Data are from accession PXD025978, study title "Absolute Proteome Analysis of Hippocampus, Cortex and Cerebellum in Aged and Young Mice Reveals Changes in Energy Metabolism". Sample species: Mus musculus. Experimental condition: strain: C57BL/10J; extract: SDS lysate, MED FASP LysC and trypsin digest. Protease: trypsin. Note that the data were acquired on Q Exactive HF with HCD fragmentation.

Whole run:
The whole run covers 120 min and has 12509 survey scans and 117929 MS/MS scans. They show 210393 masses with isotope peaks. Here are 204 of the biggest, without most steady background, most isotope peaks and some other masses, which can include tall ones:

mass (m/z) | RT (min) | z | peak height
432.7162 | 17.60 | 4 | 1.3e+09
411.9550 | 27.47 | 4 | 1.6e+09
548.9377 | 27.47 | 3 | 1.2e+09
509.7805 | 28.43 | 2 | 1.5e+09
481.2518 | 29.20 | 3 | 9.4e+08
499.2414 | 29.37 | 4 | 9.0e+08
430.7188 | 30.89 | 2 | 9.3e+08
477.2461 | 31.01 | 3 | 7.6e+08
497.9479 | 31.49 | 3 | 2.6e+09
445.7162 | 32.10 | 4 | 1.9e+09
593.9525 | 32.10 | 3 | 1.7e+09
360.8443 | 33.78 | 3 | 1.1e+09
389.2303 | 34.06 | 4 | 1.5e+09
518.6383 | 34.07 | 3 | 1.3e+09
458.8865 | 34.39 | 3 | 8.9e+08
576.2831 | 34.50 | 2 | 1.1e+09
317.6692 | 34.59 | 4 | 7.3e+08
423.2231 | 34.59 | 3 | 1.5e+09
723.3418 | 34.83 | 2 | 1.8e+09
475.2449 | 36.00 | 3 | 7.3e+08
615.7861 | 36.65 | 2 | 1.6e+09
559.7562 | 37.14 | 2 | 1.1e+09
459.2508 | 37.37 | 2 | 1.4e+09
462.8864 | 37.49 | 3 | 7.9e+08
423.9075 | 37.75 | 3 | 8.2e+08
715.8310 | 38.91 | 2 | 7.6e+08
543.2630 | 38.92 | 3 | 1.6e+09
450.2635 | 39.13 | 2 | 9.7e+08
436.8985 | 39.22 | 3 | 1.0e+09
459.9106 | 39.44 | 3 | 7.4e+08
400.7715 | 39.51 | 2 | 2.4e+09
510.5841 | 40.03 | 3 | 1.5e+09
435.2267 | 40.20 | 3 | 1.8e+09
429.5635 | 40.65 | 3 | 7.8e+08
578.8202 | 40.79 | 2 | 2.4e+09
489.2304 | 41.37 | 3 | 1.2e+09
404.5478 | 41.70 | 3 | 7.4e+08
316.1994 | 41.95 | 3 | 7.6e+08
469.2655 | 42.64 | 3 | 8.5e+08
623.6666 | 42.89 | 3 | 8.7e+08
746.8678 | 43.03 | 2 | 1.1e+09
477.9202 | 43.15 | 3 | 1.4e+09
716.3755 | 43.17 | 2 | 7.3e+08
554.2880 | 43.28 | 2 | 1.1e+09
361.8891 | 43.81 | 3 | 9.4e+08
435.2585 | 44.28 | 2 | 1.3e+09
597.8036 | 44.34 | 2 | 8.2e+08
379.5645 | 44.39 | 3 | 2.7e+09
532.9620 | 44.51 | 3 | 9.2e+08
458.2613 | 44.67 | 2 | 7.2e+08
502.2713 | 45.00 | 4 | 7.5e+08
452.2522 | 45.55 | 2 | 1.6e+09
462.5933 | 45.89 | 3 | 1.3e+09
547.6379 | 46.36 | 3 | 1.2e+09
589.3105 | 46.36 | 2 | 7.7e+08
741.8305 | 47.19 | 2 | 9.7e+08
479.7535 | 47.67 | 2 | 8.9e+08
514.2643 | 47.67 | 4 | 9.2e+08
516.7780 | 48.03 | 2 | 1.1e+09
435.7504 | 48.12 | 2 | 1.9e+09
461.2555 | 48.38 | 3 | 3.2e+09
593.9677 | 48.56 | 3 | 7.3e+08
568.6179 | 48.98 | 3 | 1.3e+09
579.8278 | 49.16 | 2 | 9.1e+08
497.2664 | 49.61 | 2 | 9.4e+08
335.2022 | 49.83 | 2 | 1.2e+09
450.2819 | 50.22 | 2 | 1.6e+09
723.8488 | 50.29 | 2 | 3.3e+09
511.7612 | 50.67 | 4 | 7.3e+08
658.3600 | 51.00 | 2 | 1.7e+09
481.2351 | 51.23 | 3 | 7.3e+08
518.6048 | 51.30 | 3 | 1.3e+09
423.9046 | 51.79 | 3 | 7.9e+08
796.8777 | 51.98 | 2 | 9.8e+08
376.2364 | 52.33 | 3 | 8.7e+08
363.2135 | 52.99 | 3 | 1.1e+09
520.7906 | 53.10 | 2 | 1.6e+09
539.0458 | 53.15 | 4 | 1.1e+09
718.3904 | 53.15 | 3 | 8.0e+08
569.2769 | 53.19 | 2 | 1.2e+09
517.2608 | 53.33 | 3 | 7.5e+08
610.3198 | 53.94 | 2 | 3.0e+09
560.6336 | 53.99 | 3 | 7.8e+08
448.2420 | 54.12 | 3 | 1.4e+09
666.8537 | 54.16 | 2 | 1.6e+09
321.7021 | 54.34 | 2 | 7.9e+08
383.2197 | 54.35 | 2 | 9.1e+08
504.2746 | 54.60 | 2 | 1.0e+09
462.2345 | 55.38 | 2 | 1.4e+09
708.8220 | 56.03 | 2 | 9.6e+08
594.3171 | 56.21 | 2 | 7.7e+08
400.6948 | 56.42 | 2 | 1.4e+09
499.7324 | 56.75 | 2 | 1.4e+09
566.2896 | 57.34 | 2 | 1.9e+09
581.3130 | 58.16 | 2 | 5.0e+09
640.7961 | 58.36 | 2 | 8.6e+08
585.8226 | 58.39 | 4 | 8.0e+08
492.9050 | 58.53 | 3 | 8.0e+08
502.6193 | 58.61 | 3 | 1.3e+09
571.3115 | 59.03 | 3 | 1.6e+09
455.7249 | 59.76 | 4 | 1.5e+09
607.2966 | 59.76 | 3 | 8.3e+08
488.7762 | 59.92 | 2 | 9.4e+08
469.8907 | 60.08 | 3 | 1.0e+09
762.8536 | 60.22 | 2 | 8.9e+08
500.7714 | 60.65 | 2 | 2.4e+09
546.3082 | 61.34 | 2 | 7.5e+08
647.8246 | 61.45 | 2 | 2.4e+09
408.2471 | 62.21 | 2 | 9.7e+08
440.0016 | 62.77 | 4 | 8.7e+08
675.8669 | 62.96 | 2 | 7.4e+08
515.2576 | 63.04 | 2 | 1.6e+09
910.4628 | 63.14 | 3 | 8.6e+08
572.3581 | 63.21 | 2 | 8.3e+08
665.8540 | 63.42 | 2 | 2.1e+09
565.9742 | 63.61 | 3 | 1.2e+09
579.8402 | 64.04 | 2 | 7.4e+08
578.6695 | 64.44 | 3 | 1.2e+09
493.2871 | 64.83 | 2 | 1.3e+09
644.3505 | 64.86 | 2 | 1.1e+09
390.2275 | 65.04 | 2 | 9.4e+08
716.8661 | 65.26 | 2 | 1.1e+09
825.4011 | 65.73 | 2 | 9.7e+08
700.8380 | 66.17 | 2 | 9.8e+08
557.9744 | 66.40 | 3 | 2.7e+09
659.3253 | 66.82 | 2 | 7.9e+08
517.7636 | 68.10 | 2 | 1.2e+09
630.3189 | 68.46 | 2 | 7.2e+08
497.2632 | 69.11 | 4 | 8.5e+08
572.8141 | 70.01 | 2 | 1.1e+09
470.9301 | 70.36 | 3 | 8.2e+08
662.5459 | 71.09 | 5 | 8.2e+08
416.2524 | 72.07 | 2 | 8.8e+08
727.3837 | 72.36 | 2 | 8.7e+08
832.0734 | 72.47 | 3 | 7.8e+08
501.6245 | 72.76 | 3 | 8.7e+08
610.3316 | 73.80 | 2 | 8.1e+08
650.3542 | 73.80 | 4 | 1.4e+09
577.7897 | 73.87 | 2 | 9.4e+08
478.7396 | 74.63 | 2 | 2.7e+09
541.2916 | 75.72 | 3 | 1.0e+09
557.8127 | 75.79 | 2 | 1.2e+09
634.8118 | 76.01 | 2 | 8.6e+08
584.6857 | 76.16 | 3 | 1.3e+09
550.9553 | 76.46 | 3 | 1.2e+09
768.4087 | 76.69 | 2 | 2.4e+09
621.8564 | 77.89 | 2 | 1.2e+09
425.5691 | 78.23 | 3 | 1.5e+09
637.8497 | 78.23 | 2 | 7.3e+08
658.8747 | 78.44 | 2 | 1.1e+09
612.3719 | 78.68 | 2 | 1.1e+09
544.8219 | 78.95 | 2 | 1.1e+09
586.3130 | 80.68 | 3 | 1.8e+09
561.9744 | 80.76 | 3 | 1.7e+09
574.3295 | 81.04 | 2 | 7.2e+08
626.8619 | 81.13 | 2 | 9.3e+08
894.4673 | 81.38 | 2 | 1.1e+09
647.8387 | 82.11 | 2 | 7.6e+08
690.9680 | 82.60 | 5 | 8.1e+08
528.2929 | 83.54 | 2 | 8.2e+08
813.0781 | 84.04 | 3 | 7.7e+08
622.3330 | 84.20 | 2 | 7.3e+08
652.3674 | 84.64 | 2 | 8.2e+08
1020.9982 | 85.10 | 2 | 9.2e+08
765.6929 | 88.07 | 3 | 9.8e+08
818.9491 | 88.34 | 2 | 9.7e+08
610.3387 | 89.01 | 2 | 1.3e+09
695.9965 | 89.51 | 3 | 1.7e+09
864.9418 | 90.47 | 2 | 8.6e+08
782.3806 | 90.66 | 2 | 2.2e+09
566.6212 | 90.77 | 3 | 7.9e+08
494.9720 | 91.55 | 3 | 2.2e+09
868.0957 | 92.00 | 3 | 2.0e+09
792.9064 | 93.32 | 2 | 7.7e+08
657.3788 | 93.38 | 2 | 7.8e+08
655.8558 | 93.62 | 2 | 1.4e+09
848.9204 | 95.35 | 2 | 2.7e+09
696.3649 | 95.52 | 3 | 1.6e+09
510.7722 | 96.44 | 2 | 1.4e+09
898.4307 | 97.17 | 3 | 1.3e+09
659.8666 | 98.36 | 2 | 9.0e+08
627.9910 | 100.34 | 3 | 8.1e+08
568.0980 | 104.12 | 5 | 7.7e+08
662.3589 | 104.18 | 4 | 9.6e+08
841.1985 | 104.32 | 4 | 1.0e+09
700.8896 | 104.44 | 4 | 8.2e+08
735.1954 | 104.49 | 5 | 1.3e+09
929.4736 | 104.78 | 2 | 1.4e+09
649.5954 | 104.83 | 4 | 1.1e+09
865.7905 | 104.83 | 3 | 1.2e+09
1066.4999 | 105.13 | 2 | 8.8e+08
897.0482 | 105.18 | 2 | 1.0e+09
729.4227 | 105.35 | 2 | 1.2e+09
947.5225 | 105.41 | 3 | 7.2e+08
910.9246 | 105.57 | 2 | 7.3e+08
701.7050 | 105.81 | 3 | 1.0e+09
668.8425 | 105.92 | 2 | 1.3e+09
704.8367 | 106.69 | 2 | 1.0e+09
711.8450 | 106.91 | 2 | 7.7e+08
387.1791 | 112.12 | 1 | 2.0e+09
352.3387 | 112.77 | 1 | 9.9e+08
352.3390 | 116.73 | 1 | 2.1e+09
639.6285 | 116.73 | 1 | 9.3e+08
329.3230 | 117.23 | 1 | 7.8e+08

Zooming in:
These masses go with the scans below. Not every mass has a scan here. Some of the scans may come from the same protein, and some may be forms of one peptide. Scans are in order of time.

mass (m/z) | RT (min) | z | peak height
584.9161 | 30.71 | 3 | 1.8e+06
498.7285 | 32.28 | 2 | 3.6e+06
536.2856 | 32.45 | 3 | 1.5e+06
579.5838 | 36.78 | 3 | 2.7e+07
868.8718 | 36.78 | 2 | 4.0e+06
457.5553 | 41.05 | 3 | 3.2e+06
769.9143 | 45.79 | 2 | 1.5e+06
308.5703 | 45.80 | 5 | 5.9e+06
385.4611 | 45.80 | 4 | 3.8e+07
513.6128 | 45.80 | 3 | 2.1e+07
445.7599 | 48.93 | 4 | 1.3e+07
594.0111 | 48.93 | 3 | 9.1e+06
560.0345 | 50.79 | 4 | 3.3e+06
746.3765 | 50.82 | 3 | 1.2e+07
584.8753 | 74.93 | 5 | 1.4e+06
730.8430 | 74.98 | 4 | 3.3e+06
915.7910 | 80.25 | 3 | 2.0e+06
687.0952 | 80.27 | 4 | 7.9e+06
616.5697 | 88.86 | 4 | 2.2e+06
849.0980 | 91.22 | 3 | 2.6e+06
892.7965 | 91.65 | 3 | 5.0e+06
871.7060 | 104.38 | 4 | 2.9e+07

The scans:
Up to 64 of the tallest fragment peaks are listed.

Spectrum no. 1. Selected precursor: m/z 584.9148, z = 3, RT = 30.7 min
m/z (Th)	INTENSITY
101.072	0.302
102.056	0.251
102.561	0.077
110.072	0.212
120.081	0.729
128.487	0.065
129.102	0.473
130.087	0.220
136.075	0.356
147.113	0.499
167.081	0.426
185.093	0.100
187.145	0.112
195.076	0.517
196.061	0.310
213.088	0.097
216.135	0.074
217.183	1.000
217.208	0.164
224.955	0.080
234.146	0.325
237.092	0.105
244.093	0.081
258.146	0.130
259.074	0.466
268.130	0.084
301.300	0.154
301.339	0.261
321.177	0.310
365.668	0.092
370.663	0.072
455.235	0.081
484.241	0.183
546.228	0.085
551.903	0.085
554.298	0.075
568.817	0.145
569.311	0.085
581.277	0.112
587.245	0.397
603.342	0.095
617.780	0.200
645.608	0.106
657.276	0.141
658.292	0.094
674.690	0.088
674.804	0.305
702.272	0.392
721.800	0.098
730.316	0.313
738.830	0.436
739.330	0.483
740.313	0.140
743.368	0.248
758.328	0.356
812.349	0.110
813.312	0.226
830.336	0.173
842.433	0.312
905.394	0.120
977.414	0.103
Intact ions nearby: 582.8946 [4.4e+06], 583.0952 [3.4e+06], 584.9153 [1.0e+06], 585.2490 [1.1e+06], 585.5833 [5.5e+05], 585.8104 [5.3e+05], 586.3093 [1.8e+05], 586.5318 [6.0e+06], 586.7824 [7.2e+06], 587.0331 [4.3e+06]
Interpretation: EM(ox)QNRTFQDCYSSK [99%]
Annotation: Imm-Q (101.07) | a1 (102.06) | Imm-F (120.08) | y1-H2O (129.10) | y1-NH3 (130.09) | Imm-Y (136.08) | y1 (147.11) | b2-CH4SO (213.09) | y2-H2O (216.14) | y2 (234.15) | int(QD) (244.09) | b2-H2O (259.07) | y3 (321.18) | y4 (484.24) | y5 (587.25) | y10 2+ (617.78) | b5-H2O (657.28) | y11 2+ (674.80) | y6 (702.27) | y12-NH3 2+ (730.32) | y12 2+ (738.83) | y12 2+ iso1 (739.33) | b6-H2O (758.33) | y13 2+ (812.35) | y7-NH3 (813.31) | y7 (830.34) | b7-H2O (905.39)

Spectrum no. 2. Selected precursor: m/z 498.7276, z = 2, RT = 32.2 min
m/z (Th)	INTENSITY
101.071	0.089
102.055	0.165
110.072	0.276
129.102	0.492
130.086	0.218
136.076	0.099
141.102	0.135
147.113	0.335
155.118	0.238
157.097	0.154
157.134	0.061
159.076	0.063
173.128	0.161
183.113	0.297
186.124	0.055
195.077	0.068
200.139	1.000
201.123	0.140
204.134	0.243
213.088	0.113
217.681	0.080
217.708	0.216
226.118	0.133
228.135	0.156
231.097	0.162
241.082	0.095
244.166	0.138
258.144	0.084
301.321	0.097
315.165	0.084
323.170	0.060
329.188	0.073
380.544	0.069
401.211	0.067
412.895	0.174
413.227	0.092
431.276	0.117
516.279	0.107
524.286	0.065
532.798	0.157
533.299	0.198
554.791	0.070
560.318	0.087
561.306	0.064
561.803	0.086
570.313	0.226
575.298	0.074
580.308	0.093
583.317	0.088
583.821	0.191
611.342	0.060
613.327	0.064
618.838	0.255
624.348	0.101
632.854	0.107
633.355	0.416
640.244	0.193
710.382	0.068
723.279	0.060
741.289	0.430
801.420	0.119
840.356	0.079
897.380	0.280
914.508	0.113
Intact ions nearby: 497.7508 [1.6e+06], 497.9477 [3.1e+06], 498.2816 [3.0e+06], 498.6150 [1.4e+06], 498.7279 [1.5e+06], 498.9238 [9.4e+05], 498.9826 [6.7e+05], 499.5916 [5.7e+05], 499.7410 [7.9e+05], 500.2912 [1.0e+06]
Interpretation: VGVTGSMCDK [99%]
Annotation: a2 (129.10) | y1-NH3 (130.09) | y1 (147.11) | b2 (157.10) | int(GVT) (258.14) | int(GVTG) (315.17) | y6 (640.24) | y7-H2O (723.28) | y7 (741.29) | y8 (840.36) | y9 (897.38)

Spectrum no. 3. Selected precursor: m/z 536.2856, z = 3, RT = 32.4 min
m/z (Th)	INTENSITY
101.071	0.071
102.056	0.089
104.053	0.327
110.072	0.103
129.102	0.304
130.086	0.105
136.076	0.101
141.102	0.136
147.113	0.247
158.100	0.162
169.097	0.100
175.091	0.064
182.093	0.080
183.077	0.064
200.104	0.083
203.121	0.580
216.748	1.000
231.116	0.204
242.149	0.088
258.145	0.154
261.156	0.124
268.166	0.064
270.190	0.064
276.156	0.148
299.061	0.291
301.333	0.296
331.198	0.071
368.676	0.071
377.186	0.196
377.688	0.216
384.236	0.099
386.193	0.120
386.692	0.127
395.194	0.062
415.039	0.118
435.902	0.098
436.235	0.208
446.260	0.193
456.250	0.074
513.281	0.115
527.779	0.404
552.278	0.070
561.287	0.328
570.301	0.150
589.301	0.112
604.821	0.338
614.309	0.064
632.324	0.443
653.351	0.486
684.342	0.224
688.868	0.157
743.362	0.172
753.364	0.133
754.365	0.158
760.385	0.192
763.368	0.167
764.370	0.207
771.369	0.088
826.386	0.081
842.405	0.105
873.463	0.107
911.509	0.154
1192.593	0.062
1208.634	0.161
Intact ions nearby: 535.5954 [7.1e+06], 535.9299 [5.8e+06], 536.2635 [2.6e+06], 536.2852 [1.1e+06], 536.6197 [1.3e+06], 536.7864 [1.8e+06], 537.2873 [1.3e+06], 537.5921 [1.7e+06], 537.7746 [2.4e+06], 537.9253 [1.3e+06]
Interpretation: MVAPPAEPARQQPSK [90%]
Annotation: Imm-Q (101.07) | Imm-E (102.06) | Imm-M (104.05) | y1-H2O (129.10) | y1-NH3 (130.09) | y1 (147.11) | a2 (203.12) | b2 (231.12) | int(VAP) (268.17) | y3 (331.20) | int(PPAE) (395.19) | y12 3+ (435.90) | y8 2+ (456.25) | y11 2+ (604.82) | y12 2+ (653.35) | y13 2+ (688.87) | y8 (911.51) | y11 (1208.63)

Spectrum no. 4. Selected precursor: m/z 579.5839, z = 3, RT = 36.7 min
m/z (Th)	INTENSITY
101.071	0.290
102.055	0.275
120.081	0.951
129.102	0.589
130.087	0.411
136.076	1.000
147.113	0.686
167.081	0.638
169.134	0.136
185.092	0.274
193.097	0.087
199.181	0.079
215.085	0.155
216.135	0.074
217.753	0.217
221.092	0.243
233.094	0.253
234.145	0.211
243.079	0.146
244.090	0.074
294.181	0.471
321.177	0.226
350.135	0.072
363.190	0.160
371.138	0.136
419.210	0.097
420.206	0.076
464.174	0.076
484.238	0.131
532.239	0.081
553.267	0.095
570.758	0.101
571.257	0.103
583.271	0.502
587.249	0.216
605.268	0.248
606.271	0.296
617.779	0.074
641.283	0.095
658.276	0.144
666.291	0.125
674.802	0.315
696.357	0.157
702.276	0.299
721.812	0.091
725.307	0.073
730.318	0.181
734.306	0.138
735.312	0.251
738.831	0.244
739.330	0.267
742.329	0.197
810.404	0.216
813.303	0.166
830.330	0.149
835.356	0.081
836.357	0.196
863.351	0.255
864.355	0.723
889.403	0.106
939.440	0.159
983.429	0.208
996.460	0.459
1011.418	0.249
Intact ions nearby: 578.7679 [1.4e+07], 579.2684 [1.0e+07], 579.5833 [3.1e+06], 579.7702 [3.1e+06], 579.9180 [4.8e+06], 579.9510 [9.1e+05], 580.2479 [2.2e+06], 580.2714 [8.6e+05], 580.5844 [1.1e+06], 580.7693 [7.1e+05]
Against scan 1, the neutral mass is about 15.99 Da lighter. Shared peaks include scan 1's y3, y4, y5, y6, y7, y10 2+, y11 2+ and y12 2+.
Interpretation: EMQNRTFQDCYSSK [99%]
Annotation: Imm-Q (101.07) | a1 (102.06) | Imm-F (120.08) | y1-H2O (129.10) | y1-NH3 (130.09) | Imm-Y (136.08) | y1 (147.11) | y2-H2O (216.14) | a2 (233.09) | y2 (234.15) | b2-H2O (243.08) | int(QD) (244.09) | y3 (321.18) | b3-H2O (371.14) | y4 (484.24) | y5 (587.25) | y10 2+ (617.78) | b5-H2O (641.28) | y11-NH3 2+ (666.29) | y11 2+ (674.80) | y6 (702.28) | y12-NH3 2+ (730.32) | y12 2+ (738.83) | y12 2+ iso1 (739.33) | b6-H2O (742.33) | y7-NH3 (813.30) | y7 (830.33) | b7-H2O (889.40)

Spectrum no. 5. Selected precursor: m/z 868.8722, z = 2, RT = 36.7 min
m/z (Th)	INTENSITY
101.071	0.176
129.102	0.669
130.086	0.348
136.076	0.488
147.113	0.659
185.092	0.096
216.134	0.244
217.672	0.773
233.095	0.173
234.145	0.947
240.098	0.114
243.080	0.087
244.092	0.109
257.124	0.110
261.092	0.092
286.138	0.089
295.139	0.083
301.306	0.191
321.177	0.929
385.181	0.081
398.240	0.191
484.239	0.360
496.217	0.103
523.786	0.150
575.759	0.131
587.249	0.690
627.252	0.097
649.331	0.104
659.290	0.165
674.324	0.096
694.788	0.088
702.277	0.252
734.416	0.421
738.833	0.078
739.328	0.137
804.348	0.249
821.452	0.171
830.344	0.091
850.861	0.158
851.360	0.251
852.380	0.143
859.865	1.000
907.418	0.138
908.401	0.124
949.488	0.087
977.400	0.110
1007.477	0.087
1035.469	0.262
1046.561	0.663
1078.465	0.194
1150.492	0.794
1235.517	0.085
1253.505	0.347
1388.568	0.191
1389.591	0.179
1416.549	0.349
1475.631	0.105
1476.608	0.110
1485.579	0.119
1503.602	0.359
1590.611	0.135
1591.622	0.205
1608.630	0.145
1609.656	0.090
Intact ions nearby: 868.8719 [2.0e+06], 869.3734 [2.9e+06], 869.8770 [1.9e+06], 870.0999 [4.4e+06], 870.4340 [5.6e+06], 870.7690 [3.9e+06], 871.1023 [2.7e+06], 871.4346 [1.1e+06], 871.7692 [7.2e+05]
The same neutral mass as scan 4, in a different charge state and at about the same time. Shared peaks include that scan's y1, y2, y3, y4, y5, y6, y7 and y12 2+.
Interpretation: EMQNRTFQDCYSSK [99%]
Annotation: Imm-Q (101.07) | y1-H2O (129.10) | y1-NH3 (130.09) | Imm-Y (136.08) | y1 (147.11) | y2-H2O (216.13) | a2 (233.10) | y2 (234.15) | b2-H2O (243.08) | int(QD) (244.09) | b2 (261.09) | y3 (321.18) | y4 (484.24) | b9 2+ (575.76) | y5 (587.25) | b10 2+ (627.25) | b5 (659.29) | y6 (702.28) | y12 2+ (738.83) | y12 2+ iso1 (739.33) | y13 2+ (804.35) | y7 (830.34) | p-H2O 2+ (859.87) | b7 (907.42) | y8 (977.40) | a8 (1007.48) | b8 (1035.47) | y9 (1078.47) | b9 (1150.49) | b10-H2O (1235.52) | b10 (1253.51) | a11 (1388.57) | b11 (1416.55) | b12-H2O (1485.58) | b12 (1503.60) | b13 (1590.61) | b13 iso1 (1591.62)

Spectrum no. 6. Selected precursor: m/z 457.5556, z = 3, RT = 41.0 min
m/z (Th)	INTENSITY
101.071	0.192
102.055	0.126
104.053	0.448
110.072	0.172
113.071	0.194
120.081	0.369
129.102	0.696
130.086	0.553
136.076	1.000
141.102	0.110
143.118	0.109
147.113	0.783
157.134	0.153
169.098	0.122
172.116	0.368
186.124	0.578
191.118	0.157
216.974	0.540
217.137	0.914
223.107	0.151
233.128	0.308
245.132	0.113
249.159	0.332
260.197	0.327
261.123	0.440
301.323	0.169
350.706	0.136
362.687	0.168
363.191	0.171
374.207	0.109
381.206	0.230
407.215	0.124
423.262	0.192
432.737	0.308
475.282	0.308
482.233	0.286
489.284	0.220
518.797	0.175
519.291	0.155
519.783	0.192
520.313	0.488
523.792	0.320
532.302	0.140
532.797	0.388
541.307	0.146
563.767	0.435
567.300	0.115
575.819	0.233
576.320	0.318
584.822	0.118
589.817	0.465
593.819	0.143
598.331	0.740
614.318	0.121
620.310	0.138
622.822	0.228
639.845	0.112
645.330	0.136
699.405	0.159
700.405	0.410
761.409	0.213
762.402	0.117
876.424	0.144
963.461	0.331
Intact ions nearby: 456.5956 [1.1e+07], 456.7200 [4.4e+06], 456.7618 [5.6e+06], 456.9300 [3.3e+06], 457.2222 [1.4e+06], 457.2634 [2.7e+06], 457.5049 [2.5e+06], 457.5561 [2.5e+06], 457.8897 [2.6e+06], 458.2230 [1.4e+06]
Interpretation: MLYSDTGRNWK [99%]
Annotation: Imm-M (104.05) | y1-H2O (129.10) | y1-NH3 (130.09) | Imm-Y (136.08) | y1 (147.11) | a2 (217.14) | b2 (245.13) | y6 2+ (381.21) | y8 2+ (482.23) | y9 2+ (563.77) | y10 2+ (620.31) | y6 (761.41) | y7 (876.42) | y8 (963.46)

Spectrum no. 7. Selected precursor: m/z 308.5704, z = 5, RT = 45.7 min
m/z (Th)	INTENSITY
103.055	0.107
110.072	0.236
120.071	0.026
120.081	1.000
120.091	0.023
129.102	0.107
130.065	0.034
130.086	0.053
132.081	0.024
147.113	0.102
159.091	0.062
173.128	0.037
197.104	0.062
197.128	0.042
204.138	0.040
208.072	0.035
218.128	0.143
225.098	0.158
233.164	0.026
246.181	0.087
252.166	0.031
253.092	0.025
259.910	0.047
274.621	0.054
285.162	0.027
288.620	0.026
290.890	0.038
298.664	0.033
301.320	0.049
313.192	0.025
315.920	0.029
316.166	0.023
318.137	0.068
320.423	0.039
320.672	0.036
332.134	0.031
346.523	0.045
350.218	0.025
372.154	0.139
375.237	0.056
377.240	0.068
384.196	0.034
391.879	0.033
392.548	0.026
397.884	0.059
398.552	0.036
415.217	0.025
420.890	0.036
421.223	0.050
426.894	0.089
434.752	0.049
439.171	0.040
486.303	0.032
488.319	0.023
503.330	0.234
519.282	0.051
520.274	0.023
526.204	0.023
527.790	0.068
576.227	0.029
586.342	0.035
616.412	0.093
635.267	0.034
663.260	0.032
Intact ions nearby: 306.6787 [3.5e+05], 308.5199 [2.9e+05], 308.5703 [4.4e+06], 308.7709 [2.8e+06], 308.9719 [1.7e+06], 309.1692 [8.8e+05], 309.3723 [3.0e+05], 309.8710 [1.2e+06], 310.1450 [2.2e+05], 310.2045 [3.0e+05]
Interpretation: FLSHWDHITRVK [99%]
Annotation: Imm-H (110.07) | Imm-F (120.08) | y1-H2O (129.10) | y1-NH3 (130.09) | y1 (147.11) | Imm-W (159.09) | int(SH-CO) (197.10) | int(SH) (225.10) | a2 (233.16) | y2 (246.18) | y4 2+ (252.17) | int(DH) (253.09) | y6 2+ (377.24) | y9 3+ (397.88) | y10 3+ (426.89) | y7 2+ (434.75) | int(HWD) (439.17) | y4-NH3 (486.30) | y4 (503.33) | y8-NH3 2+ (519.28) | int(SHWD) (526.20) | y8 2+ (527.79) | int(HWDH) (576.23) | y5 (616.41)

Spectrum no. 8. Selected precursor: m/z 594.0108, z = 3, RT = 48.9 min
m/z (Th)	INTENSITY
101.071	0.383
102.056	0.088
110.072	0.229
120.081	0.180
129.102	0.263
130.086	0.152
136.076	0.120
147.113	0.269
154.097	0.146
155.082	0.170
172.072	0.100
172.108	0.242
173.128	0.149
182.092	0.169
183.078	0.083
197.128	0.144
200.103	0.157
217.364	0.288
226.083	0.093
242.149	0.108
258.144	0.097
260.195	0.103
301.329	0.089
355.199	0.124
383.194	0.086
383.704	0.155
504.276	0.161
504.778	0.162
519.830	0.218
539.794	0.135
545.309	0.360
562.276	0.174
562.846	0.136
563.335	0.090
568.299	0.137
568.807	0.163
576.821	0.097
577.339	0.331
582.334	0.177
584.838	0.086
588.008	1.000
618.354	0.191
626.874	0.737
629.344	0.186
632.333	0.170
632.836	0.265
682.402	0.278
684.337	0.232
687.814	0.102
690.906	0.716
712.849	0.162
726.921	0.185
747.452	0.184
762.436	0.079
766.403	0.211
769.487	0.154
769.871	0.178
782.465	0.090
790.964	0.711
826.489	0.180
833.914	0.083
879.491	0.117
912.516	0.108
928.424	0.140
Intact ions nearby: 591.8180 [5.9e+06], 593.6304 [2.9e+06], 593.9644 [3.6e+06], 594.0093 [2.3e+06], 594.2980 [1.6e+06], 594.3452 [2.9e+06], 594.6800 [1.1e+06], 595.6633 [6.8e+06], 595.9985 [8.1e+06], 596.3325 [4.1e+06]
Interpretation: QASLQVDRLPQQIRK [99%]
Annotation: a1 (101.07) | y1-H2O (129.10) | y1-NH3 (130.09) | y1 (147.11) | a2 (172.11) | b2-H2O (182.09) | b2-NH3 (183.08) | b2 (200.10) | int(LQ) (242.15) | b4-NH3 (383.19) | y8 2+ (519.83) | y9 2+ (577.34) | p-H2O 3+ (588.01) | y10 2+ (626.87) | y11-NH3 2+ (682.40) | y11 2+ (690.91) | y12 2+ (747.45) | y13 2+ (790.96) | y14 2+ (826.49)

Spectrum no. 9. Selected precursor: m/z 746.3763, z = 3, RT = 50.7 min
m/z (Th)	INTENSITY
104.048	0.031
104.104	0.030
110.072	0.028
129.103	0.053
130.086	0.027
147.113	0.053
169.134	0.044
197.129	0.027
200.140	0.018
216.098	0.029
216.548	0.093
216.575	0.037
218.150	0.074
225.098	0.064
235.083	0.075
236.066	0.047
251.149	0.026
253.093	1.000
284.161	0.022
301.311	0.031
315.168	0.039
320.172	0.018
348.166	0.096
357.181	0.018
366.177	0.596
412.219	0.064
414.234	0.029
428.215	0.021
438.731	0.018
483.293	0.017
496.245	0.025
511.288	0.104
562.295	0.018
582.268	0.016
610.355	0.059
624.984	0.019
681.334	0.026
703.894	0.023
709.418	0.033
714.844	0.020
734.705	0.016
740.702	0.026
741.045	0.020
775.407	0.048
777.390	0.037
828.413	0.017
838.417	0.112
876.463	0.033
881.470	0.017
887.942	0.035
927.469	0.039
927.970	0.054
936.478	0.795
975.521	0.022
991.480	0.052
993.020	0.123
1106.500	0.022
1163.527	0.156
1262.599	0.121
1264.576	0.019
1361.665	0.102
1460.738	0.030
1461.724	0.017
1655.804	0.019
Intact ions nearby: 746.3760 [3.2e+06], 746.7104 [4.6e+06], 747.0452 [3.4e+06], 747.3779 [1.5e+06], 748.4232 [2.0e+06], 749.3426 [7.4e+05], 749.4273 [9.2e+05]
Interpretation: DHLPVSQVVVGDTDRQGSEAK [99%]
Annotation: Imm-H (110.07) | y1-H2O (129.10) | y1-NH3 (130.09) | y1 (147.11) | int(PV-CO) (169.13) | int(PV) (197.13) | y2-H2O (200.14) | int(SQ) (216.10) | y2 (218.15) | a2 (225.10) | b2-H2O (235.08) | int(HL) (251.15) | b2 (253.09) | int(PVS) (284.16) | int(VSQ) (315.17) | b3-H2O (348.17) | b3 (366.18) | int(PVSQ) (412.22) | int(VSQV) (414.23) | b8 2+ (438.73) | y9 2+ (496.25) | int(PVSQV) (511.29) | b5 (562.30) | y11 2+ (582.27) | int(PVSQVV) (610.36) | y13 2+ (681.33) | p-NH3 3+ (740.70) | y7 (775.41) | b7 (777.39) | y16 2+ (838.42) | b8 (876.46) | y17 2+ (887.94) | y18-H2O 2+ (927.47) | y18-NH3 2+ (927.97) | y18 2+ (936.48) | b9 (975.52) | y9 (991.48) | y19 2+ (993.02) | y10 (1106.50) | y11 (1163.53) | y12 (1262.60) | y13 (1361.67) | y14 (1460.74)

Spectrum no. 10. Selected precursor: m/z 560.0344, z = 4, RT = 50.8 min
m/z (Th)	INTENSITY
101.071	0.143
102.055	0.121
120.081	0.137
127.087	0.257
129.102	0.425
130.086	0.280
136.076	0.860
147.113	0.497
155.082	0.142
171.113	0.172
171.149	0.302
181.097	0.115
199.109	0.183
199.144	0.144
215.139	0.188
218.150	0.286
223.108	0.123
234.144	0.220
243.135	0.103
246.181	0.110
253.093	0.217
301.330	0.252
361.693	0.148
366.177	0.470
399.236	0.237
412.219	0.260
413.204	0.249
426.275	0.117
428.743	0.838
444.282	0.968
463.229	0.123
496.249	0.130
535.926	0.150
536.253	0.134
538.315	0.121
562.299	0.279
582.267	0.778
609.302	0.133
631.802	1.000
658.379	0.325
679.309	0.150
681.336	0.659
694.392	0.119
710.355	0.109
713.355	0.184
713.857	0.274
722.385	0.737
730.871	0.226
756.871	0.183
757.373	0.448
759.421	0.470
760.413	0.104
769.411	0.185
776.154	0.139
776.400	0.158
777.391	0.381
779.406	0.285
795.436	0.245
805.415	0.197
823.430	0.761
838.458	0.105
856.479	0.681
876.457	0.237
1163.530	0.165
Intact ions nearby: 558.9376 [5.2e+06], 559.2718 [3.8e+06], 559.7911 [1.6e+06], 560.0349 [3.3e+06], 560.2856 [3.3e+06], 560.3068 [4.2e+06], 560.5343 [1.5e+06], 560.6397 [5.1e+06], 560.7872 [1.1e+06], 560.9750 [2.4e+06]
Same neutral mass as scan 9, at another charge and at about the same time. Recurring here: that scan's b7, b8, y1, y2, y9 2+, y11, y11 2+ and y13 2+.
Interpretation: DHLPVSQVVVGDTDRQGSEAK [99%]
Annotation: Imm-Q (101.07) | Imm-E (102.06) | y1-H2O (129.10) | y1-NH3 (130.09) | y1 (147.11) | y2 (218.15) | b2 (253.09) | b3 (366.18) | int(PVSQ) (412.22) | b4 (463.23) | y9 2+ (496.25) | b5 (562.30) | y11 2+ (582.27) | y12 2+ (631.80) | y13 2+ (681.34) | y14 2+ (730.87) | b7 (777.39) | b8 (876.46) | y11 (1163.53)
Likely co-fragmented peptide: LERPPETPTVDPTVK, 3+, precursor 560.31. Ions: b2 (243.14) | y2 (246.18) | b3 (399.24) | y4 (444.28) | y6 (658.38) | b6 (722.39) | y7 (759.42) | b7 (823.43) | y8 (856.48)

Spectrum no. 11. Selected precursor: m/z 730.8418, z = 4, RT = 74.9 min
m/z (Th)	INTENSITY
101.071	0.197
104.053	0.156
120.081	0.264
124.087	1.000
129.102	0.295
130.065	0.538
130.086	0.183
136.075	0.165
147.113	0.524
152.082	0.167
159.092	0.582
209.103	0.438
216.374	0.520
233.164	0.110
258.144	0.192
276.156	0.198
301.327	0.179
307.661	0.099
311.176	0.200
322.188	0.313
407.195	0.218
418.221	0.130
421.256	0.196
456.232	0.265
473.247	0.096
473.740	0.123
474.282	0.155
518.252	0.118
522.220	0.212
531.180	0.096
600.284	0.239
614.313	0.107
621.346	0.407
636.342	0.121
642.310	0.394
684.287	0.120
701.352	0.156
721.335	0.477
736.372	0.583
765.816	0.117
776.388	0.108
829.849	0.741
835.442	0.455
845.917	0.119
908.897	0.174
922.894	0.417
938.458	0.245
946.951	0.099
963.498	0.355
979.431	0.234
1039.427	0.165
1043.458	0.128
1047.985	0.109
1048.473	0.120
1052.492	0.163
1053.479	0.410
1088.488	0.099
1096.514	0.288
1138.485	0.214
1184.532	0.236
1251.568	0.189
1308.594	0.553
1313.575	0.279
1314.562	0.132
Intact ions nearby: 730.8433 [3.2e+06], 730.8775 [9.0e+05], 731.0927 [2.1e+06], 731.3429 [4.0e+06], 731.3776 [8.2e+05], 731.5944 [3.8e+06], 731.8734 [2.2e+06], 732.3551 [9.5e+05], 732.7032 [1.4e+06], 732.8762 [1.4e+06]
Interpretation: RGGAGGWSPSDSDHYQWLQVDFGNRK [99%]
Annotation: Imm-Q (101.07) | Imm-F (120.08) | y1-H2O (129.10) | y1-NH3 (130.09) | Imm-Y (136.08) | y1 (147.11) | Imm-W (159.09) | y5 2+ (311.18) | y7 2+ (418.22) | b6 (456.23) | y8-H2O 2+ (473.25) | y8-NH3 2+ (473.74) | y4 (474.28) | a7 (614.31) | y5 (621.35) | b7 (642.31) | b14 2+ (684.29) | y6 (736.37) | b15 2+ (765.82) | b16 2+ (829.85) | y7 (835.44) | y13 2+ (845.92) | b17 2+ (922.89) | y15 2+ (946.95) | y8 (963.50) | b18 2+ (979.43) | b19 2+ (1043.46) | y17 2+ (1047.99) | y18 2+ (1096.51)

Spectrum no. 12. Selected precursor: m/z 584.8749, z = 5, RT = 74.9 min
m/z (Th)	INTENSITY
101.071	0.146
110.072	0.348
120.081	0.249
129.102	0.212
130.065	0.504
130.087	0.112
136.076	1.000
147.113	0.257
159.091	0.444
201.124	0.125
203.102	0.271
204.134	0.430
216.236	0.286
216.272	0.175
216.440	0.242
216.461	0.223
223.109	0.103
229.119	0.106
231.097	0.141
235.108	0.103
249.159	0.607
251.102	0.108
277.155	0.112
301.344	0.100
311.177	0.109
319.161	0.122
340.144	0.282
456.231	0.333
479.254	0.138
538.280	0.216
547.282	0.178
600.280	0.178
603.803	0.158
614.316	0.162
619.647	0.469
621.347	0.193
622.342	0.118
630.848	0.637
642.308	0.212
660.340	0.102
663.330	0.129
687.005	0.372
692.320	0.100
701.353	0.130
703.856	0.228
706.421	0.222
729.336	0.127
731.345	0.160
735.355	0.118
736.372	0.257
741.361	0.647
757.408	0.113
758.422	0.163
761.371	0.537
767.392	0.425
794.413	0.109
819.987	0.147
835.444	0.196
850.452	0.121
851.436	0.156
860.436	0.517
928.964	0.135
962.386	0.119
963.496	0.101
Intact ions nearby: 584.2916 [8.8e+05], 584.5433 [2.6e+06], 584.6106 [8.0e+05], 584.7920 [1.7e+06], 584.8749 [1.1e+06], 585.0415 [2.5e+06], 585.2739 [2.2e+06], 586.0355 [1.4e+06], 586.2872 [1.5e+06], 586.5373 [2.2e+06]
The same neutral mass as scan 11, in a different charge state and at about the same time. Shared peaks include that scan's b6, b7, y1, y5, y5 2+, y6, y7 and y8.
Interpretation: RGGAGGWSPSDSDHYQWLQVDFGNRK [90%]
Annotation: Imm-Q (101.07) | Imm-H (110.07) | Imm-F (120.08) | y1-H2O (129.10) | y1-NH3 (130.09) | Imm-Y (136.08) | y1 (147.11) | Imm-W (159.09) | y5 2+ (311.18) | b6 (456.23) | a7 (614.32) | y5 (621.35) | b7 (642.31) | b8 (729.34) | y18 3+ (731.35) | y6 (736.37) | y7 (835.44) | y8 (963.50)

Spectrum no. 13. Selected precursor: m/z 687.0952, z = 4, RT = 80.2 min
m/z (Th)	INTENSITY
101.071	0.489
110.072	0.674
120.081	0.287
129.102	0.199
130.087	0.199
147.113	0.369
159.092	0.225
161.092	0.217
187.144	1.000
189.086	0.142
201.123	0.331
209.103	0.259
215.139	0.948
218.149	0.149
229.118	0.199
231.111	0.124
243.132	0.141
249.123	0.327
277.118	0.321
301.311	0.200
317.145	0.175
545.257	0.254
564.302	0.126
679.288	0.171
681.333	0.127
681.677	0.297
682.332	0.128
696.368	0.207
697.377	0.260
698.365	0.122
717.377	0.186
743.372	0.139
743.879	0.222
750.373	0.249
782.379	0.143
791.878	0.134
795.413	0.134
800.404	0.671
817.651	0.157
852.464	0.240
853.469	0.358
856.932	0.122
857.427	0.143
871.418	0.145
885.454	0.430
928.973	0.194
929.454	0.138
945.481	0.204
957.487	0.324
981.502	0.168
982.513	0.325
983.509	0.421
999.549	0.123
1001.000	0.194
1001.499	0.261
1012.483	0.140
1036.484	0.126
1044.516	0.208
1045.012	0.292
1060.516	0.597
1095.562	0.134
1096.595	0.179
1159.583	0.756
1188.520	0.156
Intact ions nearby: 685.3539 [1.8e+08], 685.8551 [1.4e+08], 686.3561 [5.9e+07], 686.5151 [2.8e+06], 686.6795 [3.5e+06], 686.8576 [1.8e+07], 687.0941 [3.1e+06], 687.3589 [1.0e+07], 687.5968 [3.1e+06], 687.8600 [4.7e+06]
Interpretation: TSQIDISSGSGLNDGQWHEVRFLAK [99%]
Annotation: Imm-Q (101.07) | Imm-H (110.07) | Imm-F (120.08) | y1-H2O (129.10) | y1-NH3 (130.09) | y1 (147.11) | Imm-W (159.09) | a2 (161.09) | b2 (189.09) | y2-NH3 (201.12) | y2 (218.15) | b3 (317.15) | b5 (545.26) | y13 2+ (800.40) | b9-H2O (871.42) | y15 2+ (885.45) | y16 2+ (928.97) | y17 2+ (957.49) | y18 2+ (1001.00) | y18 2+ iso1 (1001.50) | y19 2+ (1044.52) | y19 2+ iso1 (1045.01)

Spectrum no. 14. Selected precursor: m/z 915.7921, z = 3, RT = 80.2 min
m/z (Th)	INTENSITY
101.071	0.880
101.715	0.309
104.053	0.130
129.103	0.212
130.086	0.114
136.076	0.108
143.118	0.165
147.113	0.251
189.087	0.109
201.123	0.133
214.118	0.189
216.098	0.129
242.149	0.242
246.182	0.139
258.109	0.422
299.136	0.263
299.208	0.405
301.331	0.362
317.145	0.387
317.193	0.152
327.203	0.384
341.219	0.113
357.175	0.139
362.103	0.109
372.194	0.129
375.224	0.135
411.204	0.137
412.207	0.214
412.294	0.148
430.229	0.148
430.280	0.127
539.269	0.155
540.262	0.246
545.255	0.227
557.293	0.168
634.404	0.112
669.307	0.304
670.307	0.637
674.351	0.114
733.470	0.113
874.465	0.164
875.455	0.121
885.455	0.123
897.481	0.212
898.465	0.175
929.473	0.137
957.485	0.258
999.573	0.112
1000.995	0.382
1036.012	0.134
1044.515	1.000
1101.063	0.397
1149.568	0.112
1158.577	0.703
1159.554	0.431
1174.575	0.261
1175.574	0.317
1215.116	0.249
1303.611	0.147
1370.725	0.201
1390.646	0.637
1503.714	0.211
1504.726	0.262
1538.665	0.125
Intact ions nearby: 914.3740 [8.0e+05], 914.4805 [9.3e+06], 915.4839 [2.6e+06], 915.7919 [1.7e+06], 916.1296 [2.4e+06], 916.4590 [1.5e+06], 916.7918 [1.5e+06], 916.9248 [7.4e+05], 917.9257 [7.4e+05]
The same neutral mass as scan 13, at another charge and at about the same time. Recurring here: scan 13's b2, b3, b5, y1, y15 2+, y17 2+, y18 2+ and y19 2+.
Interpretation: TSQIDISSGSGLNDGQWHEVRFLAK [99%]
Annotation: Imm-Q (101.07) | y1-H2O (129.10) | y1-NH3 (130.09) | y1 (147.11) | b2 (189.09) | y2-NH3 (201.12) | b3-H2O (299.14) | b3 (317.15) | int(QID) (357.18) | b4 (430.23) | b5 (545.26) | y5 (634.40) | y6 (733.47) | y15 2+ (885.46) | y17 2+ (957.49) | y8 (999.57) | y18 2+ (1001.00) | y19-NH3 2+ (1036.01) | y19 2+ (1044.52) | y20 2+ (1101.06) | y21-H2O 2+ (1149.57) | y21 2+ (1158.58) | y22 2+ (1215.12) | y11 (1370.73)
Likely co-fragmented peptide: GVGIISEGNETVEDIAAR, 2+, precursor 915.46. Ions: b3 (214.12) | y3 (317.19) | b4 (327.20) | y4 (430.28) | y6 (674.35) | y8 (874.47) | y11 (1174.58) | y12 (1303.61) | y13 (1390.65)

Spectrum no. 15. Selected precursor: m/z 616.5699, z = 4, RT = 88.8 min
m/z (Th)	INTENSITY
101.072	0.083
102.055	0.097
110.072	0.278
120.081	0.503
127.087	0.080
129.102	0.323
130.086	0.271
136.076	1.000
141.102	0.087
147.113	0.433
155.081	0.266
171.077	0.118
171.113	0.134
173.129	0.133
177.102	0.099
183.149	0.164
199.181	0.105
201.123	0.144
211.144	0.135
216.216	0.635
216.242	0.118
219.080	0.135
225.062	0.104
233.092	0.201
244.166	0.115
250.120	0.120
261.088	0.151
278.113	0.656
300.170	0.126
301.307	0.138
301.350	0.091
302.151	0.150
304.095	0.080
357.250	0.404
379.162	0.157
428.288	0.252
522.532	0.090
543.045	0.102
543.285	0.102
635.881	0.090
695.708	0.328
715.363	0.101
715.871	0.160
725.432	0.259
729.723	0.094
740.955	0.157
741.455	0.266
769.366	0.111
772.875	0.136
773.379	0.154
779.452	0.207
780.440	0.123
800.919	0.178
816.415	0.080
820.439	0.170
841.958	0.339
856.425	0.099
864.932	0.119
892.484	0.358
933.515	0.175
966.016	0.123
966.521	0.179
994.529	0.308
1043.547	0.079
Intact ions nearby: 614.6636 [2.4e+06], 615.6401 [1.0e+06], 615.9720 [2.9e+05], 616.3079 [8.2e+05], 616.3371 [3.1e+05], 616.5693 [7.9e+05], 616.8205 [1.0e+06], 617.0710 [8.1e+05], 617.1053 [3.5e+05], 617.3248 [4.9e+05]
Interpretation: YNTPGFTGCLSRVQFNHIAPLK [90%]
Annotation: Imm-Q (101.07) | Imm-H (110.07) | Imm-F (120.08) | int(PG-CO) (127.09) | y1-H2O (129.10) | y1-NH3 (130.09) | Imm-Y (136.08) | y1 (147.11) | int(PG) (155.08) | int(LS-CO) (173.13) | int(PL-CO) (183.15) | int(LS) (201.12) | int(PL) (211.14) | a2 (250.12) | b2-NH3 (261.09) | b2 (278.11) | int(PGF) (302.15) | y3 (357.25) | b3 (379.16) | y4 (428.29) | y19 3+ (695.71) | y15 2+ (841.96) | y16 2+ (892.48) | y17 2+ (966.02) | y17 2+ iso1 (966.52) | y18 2+ (994.53)

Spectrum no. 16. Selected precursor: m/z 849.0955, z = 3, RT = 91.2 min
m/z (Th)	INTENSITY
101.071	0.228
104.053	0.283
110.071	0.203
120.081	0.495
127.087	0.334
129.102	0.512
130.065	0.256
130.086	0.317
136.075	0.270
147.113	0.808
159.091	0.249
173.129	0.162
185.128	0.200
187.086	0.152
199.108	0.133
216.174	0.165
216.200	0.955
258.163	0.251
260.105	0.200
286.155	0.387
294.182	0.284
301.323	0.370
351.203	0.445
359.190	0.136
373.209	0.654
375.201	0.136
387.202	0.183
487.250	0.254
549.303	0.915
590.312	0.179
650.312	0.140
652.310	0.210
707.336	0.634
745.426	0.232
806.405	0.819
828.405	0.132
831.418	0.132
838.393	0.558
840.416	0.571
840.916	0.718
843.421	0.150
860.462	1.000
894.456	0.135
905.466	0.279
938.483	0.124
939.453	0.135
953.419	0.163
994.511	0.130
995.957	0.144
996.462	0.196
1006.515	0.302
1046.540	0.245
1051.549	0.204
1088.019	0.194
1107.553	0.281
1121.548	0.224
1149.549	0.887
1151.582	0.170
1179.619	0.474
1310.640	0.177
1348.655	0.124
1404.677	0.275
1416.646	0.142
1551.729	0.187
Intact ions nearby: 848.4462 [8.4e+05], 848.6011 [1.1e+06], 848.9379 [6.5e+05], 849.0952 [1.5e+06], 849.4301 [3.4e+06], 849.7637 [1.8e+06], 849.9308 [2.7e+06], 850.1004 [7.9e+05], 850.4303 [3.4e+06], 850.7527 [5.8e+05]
Interpretation: VWTIVSHDLQMQTTVVGYNPEK [99%]
Annotation: Imm-Q (101.07) | Imm-M (104.05) | Imm-H (110.07) | y1-H2O (129.10) | y1-NH3 (130.09) | Imm-Y (136.08) | y1 (147.11) | Imm-W (159.09) | a2 (258.16) | b2 (286.16) | y3 (373.21) | b3 (387.20) | y4 (487.25) | b10 2+ (590.31) | y5 (650.31) | y6 (707.34) | y7 (806.41) | p-NH3 3+ (843.42) | y8 (905.47) | b8 (938.48) | y9 (1006.52) | b9 (1051.55) | y10 (1107.55) | y20-H2O 2+ (1121.55) | b10 (1179.62) | b11 (1310.64) | y12-H2O (1348.66)
Likely co-fragmented peptide: RTIQFVDWCPTGFK, 2+, precursor 849.43. Ions: y2 (294.18) | y3 (351.20) | y5 (549.30) | y6 (652.31) | y7 (838.39) | b7 (860.46) | y8 (953.42) | b8 (1046.54) | b9 (1149.55) | b12 (1404.68)

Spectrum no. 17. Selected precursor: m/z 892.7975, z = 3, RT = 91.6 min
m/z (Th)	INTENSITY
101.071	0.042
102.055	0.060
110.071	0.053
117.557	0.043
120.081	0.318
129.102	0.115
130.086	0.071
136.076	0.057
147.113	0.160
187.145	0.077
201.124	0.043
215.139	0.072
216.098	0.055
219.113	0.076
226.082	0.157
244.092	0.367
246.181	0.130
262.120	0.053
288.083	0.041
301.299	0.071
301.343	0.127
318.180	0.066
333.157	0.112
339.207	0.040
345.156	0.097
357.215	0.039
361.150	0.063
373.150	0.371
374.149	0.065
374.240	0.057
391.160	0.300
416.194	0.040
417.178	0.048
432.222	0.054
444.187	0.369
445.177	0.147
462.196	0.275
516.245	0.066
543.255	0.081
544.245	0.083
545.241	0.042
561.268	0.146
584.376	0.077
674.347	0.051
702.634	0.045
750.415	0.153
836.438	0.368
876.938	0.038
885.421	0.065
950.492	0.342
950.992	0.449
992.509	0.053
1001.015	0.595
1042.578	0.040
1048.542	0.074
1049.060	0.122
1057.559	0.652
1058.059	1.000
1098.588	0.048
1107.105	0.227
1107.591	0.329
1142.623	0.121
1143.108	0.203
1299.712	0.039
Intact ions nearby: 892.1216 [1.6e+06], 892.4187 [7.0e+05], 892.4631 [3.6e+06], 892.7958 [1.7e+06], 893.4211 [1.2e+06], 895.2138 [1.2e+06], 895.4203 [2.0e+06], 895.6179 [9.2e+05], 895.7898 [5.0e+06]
Interpretation: ENFAVLTIDGDEASAVRTNSPLQVK selected as M+2 [99%]
Annotation: Imm-Q (101.07) | a1 (102.06) | Imm-F (120.08) | y1-H2O (129.10) | y1-NH3 (130.09) | y1 (147.11) | int(LT-CO) (187.15) | int(LT) (215.14) | a2 (216.10) | int(FA) (219.11) | b2-H2O (226.08) | b2 (244.09) | y2 (246.18) | int(NF) (262.12) | int(DGD) (288.08) | int(FAV) (318.18) | int(NFA) (333.16) | y3-NH3 (357.22) | b3-H2O (373.15) | y3 (374.24) | b3 (391.16) | int(NFAV) (432.22) | b4-H2O (444.19) | b4 (462.20) | b5-H2O (543.26) | b5-NH3 (544.25) | b5 (561.27) | y5 (584.38) | b6 (674.35) | y14 2+ (750.42) | y16 2+ (836.44) | y18 2+ (950.49) | y18 2+ iso1 (950.99) | y19-NH3 2+ (992.51) | y19 2+ (1001.02) | y20 2+ (1057.56) | y20 2+ iso1 (1058.06) | y21-NH3 2+ (1098.59)

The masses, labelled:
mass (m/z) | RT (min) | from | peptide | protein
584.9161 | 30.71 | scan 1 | EM(ox)QNRTFQDCYSSK | Echs1
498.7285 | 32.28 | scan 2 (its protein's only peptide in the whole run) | VGVTGSMCDK | Megf9 (rests on one peptide)
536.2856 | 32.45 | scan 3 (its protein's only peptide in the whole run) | MVAPPAEPARQQPSK | Ldb1 (rests on one peptide)
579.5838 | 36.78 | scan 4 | EMQNRTFQDCYSSK | Echs1
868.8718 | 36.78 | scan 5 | EMQNRTFQDCYSSK | Echs1
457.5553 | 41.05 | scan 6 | MLYSDTGRNWK | Cntnap2
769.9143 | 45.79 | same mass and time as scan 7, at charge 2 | FLSHWDHITRVK | Echs1
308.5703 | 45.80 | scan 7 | FLSHWDHITRVK | Echs1
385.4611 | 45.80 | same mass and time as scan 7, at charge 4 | FLSHWDHITRVK | Echs1
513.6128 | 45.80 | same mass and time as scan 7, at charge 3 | FLSHWDHITRVK | Echs1
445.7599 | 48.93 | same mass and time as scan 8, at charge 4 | QASLQVDRLPQQIRK | Cntnap2
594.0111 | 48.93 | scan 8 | QASLQVDRLPQQIRK | Cntnap2
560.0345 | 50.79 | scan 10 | DHLPVSQVVVGDTDRQGSEAK | Cntnap2
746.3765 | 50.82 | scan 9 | DHLPVSQVVVGDTDRQGSEAK | Cntnap2
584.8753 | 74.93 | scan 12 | RGGAGGWSPSDSDHYQWLQVDFGNRK | Cntnap2
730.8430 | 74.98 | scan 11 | RGGAGGWSPSDSDHYQWLQVDFGNRK | Cntnap2
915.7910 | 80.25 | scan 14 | TSQIDISSGSGLNDGQWHEVRFLAK | Cntnap2
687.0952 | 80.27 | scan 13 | TSQIDISSGSGLNDGQWHEVRFLAK | Cntnap2
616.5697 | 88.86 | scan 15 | YNTPGFTGCLSRVQFNHIAPLK | Cntnap2
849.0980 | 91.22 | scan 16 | VWTIVSHDLQMQTTVVGYNPEK | Cntnap2
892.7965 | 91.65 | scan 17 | ENFAVLTIDGDEASAVRTNSPLQVK selected as M+2 | Cntnap2
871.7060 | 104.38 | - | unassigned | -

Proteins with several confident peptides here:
- Scans 1, 4, 5 and 7: 2 peptides of Enoyl-CoA hydratase, mitochondrial (Echs1, Q8BH95). These scans cover residues 102-127 of its 290 residues.
- Scans 6, 8, 9, 10, 11, 12, 13, 14, 15, 16 and 17: 8 peptides of Contactin-associated protein-like 2 (Cntnap2, Q9CPW0). These scans cover residues 68-93, 115-125, 442-491, 636-657, 763-783, 893-907 and 1171-1192 of its 1332 residues.